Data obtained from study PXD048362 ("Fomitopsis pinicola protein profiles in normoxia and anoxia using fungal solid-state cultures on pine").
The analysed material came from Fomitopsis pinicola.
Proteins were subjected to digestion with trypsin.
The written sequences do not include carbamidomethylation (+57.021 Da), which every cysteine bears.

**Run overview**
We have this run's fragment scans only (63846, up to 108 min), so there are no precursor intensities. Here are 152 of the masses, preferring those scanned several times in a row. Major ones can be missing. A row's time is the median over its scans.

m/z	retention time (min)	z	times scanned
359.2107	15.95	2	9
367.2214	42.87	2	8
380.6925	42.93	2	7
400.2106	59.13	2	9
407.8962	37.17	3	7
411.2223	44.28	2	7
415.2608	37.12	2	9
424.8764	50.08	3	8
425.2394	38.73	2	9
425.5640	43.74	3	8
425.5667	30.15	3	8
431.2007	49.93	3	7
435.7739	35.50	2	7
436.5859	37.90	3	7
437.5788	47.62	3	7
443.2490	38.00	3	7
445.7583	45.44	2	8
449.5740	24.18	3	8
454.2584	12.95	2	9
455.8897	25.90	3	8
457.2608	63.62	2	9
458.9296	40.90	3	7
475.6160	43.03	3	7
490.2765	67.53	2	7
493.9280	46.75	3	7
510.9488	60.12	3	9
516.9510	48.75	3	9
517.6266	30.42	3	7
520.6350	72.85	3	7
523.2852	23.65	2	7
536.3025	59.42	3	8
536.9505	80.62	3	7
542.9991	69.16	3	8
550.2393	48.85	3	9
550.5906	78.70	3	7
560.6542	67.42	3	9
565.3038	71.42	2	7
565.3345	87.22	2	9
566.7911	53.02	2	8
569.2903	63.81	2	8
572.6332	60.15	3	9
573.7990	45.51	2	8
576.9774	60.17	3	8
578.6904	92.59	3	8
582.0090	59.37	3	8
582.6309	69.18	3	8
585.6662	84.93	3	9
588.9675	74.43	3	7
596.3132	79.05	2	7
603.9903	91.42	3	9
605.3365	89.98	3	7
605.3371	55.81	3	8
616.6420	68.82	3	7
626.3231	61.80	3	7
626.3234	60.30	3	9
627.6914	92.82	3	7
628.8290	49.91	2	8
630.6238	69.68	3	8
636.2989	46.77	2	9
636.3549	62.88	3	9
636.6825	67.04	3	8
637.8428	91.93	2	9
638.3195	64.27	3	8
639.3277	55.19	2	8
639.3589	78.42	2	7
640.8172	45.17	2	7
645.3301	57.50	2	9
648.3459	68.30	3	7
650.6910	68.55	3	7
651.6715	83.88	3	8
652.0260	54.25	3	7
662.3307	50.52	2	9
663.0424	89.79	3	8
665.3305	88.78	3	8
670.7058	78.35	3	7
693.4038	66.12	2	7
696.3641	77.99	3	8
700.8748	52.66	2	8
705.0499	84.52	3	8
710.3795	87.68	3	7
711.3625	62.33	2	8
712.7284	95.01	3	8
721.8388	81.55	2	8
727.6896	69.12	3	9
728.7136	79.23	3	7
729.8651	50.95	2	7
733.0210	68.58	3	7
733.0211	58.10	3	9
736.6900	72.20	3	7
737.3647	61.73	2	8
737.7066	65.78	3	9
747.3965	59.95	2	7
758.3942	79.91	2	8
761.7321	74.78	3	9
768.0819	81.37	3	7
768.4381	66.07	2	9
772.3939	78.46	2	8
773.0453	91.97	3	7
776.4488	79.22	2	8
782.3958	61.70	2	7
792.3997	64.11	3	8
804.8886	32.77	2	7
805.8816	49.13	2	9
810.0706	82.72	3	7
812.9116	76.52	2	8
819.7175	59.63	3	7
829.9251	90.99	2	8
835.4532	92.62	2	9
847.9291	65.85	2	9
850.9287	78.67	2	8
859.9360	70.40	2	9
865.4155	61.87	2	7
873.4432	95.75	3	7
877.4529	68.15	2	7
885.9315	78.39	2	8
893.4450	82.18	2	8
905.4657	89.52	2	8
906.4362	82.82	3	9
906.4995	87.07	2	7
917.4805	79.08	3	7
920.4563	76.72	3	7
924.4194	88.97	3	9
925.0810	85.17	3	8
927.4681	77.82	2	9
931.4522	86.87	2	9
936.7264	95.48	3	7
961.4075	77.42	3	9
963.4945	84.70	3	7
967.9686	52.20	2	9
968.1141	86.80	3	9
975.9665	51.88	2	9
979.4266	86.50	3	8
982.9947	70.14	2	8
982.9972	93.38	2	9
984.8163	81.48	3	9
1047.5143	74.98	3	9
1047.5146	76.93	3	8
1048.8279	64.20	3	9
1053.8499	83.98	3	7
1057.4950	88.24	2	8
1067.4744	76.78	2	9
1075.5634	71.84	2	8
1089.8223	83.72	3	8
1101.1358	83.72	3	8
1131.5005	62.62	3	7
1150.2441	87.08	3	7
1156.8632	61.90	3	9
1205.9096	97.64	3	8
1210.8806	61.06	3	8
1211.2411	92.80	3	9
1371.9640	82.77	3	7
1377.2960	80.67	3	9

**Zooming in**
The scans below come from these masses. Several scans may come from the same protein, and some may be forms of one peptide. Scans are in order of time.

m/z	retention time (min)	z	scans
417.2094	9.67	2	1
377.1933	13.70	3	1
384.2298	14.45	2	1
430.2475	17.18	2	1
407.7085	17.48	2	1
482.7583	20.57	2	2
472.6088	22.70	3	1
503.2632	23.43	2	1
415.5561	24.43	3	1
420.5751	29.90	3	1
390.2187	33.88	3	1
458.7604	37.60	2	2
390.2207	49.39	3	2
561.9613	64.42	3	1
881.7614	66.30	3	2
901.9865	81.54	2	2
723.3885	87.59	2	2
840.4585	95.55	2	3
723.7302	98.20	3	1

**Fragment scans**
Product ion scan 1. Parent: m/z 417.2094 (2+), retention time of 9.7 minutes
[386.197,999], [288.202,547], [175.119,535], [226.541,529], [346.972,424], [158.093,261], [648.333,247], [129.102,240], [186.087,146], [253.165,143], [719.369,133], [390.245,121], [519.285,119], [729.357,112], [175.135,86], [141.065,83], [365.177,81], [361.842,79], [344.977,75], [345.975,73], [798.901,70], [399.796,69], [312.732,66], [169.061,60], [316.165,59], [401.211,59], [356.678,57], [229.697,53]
Fragment assignments: 175.12 y1 +R, 390.25 y3 +SK, 519.29 y4 +E, 648.33 y5 +E, 719.37 y6 +A, 186.09 b2 +NA, 169.06 b2-NH3, 158.09 a2
Interpretation: NAEESKR (98%)
From: Protein kinase domain-containing protein (FOMPIDRAFT_1166648, S8E1Q0, Fomitopsis schrenkii)

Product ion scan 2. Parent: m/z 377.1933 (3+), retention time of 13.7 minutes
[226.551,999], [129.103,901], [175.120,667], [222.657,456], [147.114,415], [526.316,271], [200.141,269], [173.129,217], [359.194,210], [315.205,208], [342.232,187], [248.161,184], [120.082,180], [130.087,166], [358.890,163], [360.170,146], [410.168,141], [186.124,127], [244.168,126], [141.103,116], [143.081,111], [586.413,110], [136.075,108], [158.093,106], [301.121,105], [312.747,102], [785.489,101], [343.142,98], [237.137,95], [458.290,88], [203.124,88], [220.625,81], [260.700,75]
Fragment assignments: no ion series assigned
Interpretation: not identified

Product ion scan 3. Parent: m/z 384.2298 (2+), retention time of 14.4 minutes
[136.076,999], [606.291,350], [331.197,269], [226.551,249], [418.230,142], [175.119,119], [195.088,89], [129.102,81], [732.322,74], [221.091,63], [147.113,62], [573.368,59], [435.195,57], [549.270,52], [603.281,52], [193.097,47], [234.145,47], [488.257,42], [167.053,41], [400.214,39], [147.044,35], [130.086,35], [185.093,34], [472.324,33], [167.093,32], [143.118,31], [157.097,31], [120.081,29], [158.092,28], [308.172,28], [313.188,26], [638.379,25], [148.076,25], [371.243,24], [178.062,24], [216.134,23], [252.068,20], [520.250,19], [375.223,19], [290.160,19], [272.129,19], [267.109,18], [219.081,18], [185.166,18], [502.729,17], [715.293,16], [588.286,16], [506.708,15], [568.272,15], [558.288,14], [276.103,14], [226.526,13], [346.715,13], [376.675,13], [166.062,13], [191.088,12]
Fragment assignments: no ion series assigned
Interpretation: none found

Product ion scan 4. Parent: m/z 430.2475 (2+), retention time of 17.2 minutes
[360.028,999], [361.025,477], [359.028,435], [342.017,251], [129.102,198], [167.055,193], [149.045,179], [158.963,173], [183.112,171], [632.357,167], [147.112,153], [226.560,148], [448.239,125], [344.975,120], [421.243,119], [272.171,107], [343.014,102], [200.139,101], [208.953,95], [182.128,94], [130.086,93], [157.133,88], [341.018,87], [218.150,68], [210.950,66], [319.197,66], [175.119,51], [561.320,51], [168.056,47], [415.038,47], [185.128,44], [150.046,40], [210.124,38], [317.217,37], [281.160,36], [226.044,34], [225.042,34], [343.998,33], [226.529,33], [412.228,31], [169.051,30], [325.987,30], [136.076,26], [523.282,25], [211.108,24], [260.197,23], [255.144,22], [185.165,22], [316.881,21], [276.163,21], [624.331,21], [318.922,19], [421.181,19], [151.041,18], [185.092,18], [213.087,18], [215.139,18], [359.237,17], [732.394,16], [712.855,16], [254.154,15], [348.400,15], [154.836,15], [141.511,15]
Fragment assignments: 147.11 y1 +K, 218.15 y2 +A, 319.20 y3 +T, 448.24 y4 +E, 561.32 y5 +I, 281.16 y5²⁺, 632.36 y6 +A, 129.10 y1-H2O, 130.09 y1-NH3, 210.12 b2-H2O, 211.11 b2-NH3, 523.28 b5-H2O, 624.33 b6-H2O, 200.14 a2, 421.24 precursor-H2O²⁺
Interpretation: QVAIETAK (99%)
From: Mitochondrial import receptor subunit TOM20 (FOMPIDRAFT_1022232, S8EH97, Fomitopsis schrenkii)

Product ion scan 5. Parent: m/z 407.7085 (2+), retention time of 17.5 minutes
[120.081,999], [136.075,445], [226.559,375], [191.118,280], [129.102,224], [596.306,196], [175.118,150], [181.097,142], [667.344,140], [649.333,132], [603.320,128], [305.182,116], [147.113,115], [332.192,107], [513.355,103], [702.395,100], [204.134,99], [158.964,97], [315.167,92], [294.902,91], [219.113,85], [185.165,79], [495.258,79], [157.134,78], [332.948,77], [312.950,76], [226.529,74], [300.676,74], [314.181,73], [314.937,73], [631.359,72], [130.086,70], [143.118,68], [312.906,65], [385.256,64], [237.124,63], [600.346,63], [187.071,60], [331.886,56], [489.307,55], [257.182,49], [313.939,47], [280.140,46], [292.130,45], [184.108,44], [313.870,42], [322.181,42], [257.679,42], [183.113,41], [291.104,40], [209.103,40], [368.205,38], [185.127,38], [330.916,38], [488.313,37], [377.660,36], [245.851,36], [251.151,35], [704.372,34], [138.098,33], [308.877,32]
Fragment assignments: 147.11 y1 +K, 204.13 y2 +G, 332.19 y3 +Q, 495.26 y4 +Y, 596.31 y5 +T, 667.34 y6 +A, 219.11 b2 +FA, 129.10 y1-H2O, 130.09 y1-NH3, 314.18 y3-H2O, 315.17 y3-NH3, 649.33 y6-H2O, 191.12 a2, 292.13 internal-YQ, 120.08 F immonium, 136.08 Y immonium
Interpretation: FATYQGK (99%)
From: Mitochondrial import receptor subunit TOM20 (FOMPIDRAFT_1022232, S8EH97, Fomitopsis schrenkii)

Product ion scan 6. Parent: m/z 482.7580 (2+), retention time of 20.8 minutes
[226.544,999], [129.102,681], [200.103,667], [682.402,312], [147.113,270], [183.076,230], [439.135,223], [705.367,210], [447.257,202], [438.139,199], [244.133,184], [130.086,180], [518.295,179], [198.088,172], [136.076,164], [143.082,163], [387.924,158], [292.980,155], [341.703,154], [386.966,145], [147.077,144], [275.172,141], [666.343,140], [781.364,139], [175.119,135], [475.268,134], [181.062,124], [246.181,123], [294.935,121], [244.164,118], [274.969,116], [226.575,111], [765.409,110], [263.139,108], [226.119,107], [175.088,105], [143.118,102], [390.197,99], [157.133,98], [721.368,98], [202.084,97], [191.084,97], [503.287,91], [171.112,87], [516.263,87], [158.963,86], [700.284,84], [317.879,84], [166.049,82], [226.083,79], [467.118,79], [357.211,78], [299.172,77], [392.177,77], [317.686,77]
Fragment assignments: 147.08 y1 +Q, 275.17 y2 +K, 390.20 y3 +D, 503.29 y4 +L, 666.34 y5 +Y, 765.41 y6 +V, 200.10 b2 +AQ, 299.17 b3 +V, 183.08 b2-NH3, 357.21 internal-LDK, 136.08 Y immonium
Interpretation: AQVYLDKQ (99%)
From: Mitochondrial import receptor subunit TOM20 (FOMPIDRAFT_1022232, S8EH97, Fomitopsis schrenkii)

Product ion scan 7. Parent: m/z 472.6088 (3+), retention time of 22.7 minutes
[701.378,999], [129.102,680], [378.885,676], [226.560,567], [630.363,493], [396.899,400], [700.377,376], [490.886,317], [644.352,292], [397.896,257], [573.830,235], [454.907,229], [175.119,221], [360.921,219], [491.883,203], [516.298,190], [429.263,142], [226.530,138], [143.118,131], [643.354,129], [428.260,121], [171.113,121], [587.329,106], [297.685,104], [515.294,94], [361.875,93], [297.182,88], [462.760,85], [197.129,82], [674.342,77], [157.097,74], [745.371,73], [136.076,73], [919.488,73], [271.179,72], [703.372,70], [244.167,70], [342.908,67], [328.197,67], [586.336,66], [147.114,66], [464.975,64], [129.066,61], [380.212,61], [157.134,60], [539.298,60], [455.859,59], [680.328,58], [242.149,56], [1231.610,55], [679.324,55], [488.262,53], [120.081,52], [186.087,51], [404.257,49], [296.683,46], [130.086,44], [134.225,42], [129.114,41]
Fragment assignments: 175.12 y1 +R, 404.26 y3 +TK, 919.49 y8, 573.83 y10²⁺ +AR, 630.36 y11²⁺ +L, 157.10 b2 +GV, 297.69 b6²⁺, 515.29 y4-H2O, 586.34 y5-H2O, 129.10 a2, 120.08 F immonium, 129.11 R immonium
Interpretation: GVLARPFAAETKR (99%)
From: NADP-dependent oxidoreductase domain-containing protein (FOMPIDRAFT_1026254, S8EXJ8, Fomitopsis schrenkii)

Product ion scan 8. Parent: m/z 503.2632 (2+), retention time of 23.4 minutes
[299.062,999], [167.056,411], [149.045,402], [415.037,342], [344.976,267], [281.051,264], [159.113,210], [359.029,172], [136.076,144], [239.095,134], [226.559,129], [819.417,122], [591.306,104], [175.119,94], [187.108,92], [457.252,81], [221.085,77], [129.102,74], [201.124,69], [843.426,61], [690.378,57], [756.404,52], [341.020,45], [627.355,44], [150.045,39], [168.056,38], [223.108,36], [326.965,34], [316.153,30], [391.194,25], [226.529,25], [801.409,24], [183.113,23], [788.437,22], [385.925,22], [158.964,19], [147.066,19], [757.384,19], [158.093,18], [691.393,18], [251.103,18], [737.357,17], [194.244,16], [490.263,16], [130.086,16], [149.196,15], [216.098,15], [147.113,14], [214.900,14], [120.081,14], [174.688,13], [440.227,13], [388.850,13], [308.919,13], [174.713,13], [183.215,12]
Fragment assignments: 175.12 y1 +R, 391.19 y3 +TD, 490.26 y4 +V, 591.31 y5 +T, 690.38 y6 +V, 819.42 y7 +E, 187.11 b2 +SV, 316.15 b3 +E, 158.09 y1-NH3, 801.41 y7-H2O, 159.11 a2
Interpretation: SVEVTVTDR (99%)
From: RlpA-like protein double-psi beta-barrel domain-containing protein (FOMPIDRAFT_160517, S8EI78, Fomitopsis schrenkii)

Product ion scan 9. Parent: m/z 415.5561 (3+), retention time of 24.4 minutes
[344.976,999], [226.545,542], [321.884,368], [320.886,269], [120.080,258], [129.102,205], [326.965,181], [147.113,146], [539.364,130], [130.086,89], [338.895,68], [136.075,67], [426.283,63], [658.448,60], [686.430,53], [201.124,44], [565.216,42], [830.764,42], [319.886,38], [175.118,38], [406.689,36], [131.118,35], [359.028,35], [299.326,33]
Fragment assignments: no ion series assigned
Interpretation: unassigned

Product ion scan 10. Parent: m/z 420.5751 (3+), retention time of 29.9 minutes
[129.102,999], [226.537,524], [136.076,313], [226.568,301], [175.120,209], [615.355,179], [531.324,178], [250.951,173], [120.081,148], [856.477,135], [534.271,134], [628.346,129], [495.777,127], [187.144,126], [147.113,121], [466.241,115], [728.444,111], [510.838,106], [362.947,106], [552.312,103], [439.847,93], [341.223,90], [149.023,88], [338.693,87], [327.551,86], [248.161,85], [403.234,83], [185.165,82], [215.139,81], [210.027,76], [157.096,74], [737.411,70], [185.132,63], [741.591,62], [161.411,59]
Against scan 7, this peptide measures about 156.10 Da lighter. Recurring here: scan 7's b2. Moved by the same mass, divided by the ion's charge: scan 7's y3 to 248.16 (y2 here), y10²⁺ to 495.78 (y9²⁺ here), y11²⁺ to 552.31 (y10²⁺ here).
Fragment assignments: 147.11 y1 +K, 248.16 y2 +T, 495.78 y9²⁺, 552.31 y10²⁺ +L, 157.10 b2 +GV, 341.22 b4 +LA, 129.10 a2, 120.08 F immonium
Interpretation: GVLARPFAAETK (90%)
From: NADP-dependent oxidoreductase domain-containing protein (FOMPIDRAFT_1026254, S8EXJ8, Fomitopsis schrenkii)

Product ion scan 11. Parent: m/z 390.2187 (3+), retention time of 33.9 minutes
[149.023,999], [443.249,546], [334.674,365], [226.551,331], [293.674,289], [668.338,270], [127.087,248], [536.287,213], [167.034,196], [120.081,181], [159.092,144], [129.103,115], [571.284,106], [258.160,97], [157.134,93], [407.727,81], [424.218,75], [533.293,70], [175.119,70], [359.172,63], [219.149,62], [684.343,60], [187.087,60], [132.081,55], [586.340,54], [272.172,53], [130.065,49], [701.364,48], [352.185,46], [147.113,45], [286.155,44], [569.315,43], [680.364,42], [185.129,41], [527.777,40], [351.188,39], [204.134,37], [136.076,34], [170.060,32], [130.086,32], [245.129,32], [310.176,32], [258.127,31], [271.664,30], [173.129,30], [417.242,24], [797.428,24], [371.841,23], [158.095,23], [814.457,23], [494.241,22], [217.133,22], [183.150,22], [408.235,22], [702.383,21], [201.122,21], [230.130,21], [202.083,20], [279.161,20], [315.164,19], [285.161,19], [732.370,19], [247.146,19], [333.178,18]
Fragment assignments: no ion series assigned
Interpretation: no peptide assigned

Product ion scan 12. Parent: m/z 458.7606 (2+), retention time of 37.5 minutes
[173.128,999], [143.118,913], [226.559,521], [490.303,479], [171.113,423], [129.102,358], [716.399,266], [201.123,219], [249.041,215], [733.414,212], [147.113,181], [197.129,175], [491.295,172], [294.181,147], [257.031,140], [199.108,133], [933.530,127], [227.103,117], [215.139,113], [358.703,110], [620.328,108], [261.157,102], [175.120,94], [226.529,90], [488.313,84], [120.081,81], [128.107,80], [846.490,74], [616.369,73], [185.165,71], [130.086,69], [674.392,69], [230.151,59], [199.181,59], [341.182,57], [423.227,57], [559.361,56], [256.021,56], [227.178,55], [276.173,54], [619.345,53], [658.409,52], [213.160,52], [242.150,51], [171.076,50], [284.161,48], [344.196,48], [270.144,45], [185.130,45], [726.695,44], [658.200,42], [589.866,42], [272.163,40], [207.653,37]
Fragment assignments: 147.11 y1 +K, 294.18 y2 +F, 490.30 y4 +PV, 619.35 y5 +E, 716.40 y6 +P, 358.70 y6²⁺, 201.12 b2 +TV, 129.10 y1-H2O, 130.09 y1-NH3, 276.17 y2-H2O, 173.13 a2, 344.20 internal-PVF, 423.23 internal-VPEP, 120.08 F immonium
Interpretation: TVPEPVFK (85%); alternatively none of these (15%)
From: Mitochondrial import receptor subunit TOM20 (FOMPIDRAFT_1022232, S8EH97, Fomitopsis schrenkii)

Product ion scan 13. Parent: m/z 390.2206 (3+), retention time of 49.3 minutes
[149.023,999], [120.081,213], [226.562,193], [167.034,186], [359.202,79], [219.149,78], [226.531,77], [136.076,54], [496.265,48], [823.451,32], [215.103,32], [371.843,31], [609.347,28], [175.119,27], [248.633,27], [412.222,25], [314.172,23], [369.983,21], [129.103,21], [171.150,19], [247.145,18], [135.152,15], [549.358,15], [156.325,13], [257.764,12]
Fragment assignments: no ion series assigned
Interpretation: no confident match

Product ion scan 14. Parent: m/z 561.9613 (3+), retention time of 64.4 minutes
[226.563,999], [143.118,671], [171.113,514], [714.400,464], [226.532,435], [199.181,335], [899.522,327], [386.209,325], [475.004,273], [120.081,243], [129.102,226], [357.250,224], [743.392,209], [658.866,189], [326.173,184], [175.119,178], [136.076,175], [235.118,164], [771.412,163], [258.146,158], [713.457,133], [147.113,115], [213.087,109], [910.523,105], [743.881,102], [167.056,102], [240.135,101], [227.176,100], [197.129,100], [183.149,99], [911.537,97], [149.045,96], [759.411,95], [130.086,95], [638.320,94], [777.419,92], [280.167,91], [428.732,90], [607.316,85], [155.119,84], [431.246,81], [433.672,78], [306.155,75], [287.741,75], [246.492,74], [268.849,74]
Fragment assignments: 175.12 y1 +R, 280.17 y4²⁺ +EVR, 771.41 y6 +PD, 386.21 y6²⁺, 638.32 y10²⁺, 743.39 y12²⁺ +PL, 171.11 a2, 326.17 internal-IDP, 120.08 F immonium
Interpretation: TPPLFEIDPDEVRR (90%)
From: Protein kinase domain-containing protein (FOMPIDRAFT_1166648, S8E1Q0, Fomitopsis schrenkii)

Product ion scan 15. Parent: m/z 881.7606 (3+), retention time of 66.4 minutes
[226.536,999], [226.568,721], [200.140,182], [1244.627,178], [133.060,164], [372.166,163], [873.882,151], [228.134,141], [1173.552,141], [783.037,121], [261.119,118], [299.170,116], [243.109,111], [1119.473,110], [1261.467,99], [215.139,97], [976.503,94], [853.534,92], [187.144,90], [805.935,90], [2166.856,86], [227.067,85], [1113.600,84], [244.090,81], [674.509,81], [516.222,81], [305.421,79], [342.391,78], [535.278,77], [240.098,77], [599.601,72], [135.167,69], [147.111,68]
Fragment assignments: no ion series assigned
Interpretation: unassigned

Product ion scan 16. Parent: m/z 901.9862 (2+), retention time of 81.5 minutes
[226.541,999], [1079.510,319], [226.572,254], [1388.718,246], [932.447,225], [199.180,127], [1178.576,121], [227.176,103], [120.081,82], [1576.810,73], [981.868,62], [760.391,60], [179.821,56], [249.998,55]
Fragment assignments: 760.39 y7, 932.45 y9 +GD, 1079.51 y10 +F, 1178.58 y11 +V, 1388.72 y13 +PL, 1576.81 y15 +TS, 227.18 b2 +IL, 199.18 a2, 120.08 F immonium
Interpretation: ILTSPLVFGDEIGSQAR (90%)
From: non-specific serine/threonine protein kinase (FOMPIDRAFT_158970, S8G4B8, Fomitopsis schrenkii)

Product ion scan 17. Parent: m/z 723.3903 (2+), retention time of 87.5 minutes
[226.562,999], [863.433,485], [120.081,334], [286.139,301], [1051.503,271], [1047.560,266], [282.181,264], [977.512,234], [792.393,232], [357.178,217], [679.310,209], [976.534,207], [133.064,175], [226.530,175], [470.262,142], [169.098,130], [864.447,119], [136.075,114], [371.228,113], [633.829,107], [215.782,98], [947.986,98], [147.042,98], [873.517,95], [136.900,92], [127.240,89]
Fragment assignments: 679.31 y6, 792.39 y7 +L, 863.43 y8 +A, 976.53 y9 +I, 1047.56 y10 +A, 286.14 b3 +LGD, 470.26 b5 +IA, 357.18 internal-GDIA, 120.08 F immonium
Interpretation: LGDIAIALFDQGGR (90%)
From: FAD-binding PCMH-type domain-containing protein (FOMPIDRAFT_90150, S8FJ82, Fomitopsis schrenkii)

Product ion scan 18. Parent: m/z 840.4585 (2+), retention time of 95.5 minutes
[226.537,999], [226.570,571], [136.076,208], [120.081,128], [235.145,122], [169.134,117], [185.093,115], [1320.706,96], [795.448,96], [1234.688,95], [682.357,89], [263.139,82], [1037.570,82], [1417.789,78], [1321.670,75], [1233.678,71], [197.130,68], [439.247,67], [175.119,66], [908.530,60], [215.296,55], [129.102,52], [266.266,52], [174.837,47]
Fragment assignments: 682.36 y5, 795.45 y6 +I, 908.53 y7 +L, 1037.57 y8 +E, 1233.68 y10 +PV, 1320.71 y11 +S, 1417.79 y12 +P, 263.14 b2 +VY, 129.10 y1-H2O, 235.15 a2, 136.08 Y immonium, 1234.69 y10 iso1
Interpretation: VYPSPVELIMIYQK (99%)
From: Mitochondrial import receptor subunit TOM20 (FOMPIDRAFT_1022232, S8EH97, Fomitopsis schrenkii)

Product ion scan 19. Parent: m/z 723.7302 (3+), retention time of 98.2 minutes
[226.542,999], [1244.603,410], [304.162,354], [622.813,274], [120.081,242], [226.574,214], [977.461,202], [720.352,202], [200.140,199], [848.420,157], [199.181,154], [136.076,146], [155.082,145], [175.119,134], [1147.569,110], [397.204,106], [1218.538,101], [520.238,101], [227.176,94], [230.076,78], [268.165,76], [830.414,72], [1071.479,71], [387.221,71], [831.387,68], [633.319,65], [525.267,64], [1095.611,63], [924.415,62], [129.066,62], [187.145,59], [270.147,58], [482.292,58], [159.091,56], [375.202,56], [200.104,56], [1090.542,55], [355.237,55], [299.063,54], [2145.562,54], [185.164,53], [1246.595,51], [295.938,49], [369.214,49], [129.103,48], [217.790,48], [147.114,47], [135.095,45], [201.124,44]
Fragment assignments: 175.12 y1 +R, 304.16 y2 +E, 520.24 y4 +TD, 633.32 y5 +I, 720.35 y6 +S, 848.42 y7 +Q, 977.46 y8 +E, 1090.54 y9 +L, 1147.57 y10 +G, 1244.60 y11 +P, 622.81 y11²⁺, 227.18 b2 +LL, 830.41 y7-H2O, 831.39 y7-NH3, 482.29 b5-H2O, 199.18 a2, 129.07 internal-GA, 155.08 internal-PG, 200.10 internal-GAA, 201.12 internal-LS, 268.17 internal-LPG, 525.27 internal-PGLEQ
Interpretation: LLSSVLGAALPGLEQSITDER (99%)
From: Mitochondrial import receptor subunit TOM20 (FOMPIDRAFT_1022232, S8EH97, Fomitopsis schrenkii)

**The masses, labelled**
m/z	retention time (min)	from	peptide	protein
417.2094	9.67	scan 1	NAEESKR	Protein kinase domain-containing protein (S8E1Q0)
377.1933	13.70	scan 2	no label	-
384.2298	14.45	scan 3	no label	-
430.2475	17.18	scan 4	QVAIETAK	Mitochondrial import receptor subunit TOM20 (S8EH97)
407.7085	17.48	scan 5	FATYQGK	Mitochondrial import receptor subunit TOM20 (S8EH97)
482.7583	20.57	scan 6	AQVYLDKQ	Mitochondrial import receptor subunit TOM20 (S8EH97)
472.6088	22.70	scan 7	GVLARPFAAETKR	NADP-dependent oxidoreductase domain-containing protein (S8EXJ8)
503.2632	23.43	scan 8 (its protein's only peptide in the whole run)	SVEVTVTDR	RlpA-like protein double-psi beta-barrel domain-containing protein (S8EI78) (rests on one peptide)
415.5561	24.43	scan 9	no label	-
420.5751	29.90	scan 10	GVLARPFAAETK	NADP-dependent oxidoreductase domain-containing protein (S8EXJ8)
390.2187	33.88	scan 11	no label	-
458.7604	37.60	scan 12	TVPEPVFK	Mitochondrial import receptor subunit TOM20 (S8EH97)
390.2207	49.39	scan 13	no label	-
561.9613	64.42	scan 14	TPPLFEIDPDEVRR	Protein kinase domain-containing protein (S8E1Q0)
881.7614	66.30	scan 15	no label	-
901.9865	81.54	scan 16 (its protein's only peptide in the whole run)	ILTSPLVFGDEIGSQAR	non-specific serine/threonine protein kinase (S8G4B8) (rests on one peptide)
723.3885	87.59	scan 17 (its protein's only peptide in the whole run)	LGDIAIALFDQGGR	FAD-binding PCMH-type domain-containing protein (S8FJ82) (rests on one peptide)
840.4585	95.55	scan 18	VYPSPVELIMIYQK	Mitochondrial import receptor subunit TOM20 (S8EH97)
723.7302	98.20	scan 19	LLSSVLGAALPGLEQSITDER	Mitochondrial import receptor subunit TOM20 (S8EH97)

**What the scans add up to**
- Scans 1 and 14: 2 peptides of Protein kinase domain-containing protein (FOMPIDRAFT_1166648, S8E1Q0, Fomitopsis schrenkii). These scans cover residues 155-161 and 211-224 of its 568 residues.
- Scans 4, 5, 6, 12, 18 and 19: 6 peptides of Mitochondrial import receptor subunit TOM20 (FOMPIDRAFT_1022232, S8EH97, Fomitopsis schrenkii). These scans cover residues 123-144, 313-320, 366-393 and 548-555 of its 555 residues.
- Scans 7 and 10: 2 peptides of NADP-dependent oxidoreductase domain-containing protein (FOMPIDRAFT_1026254, S8EXJ8, Fomitopsis schrenkii). These scans cover residues 244-256 of its 349 residues.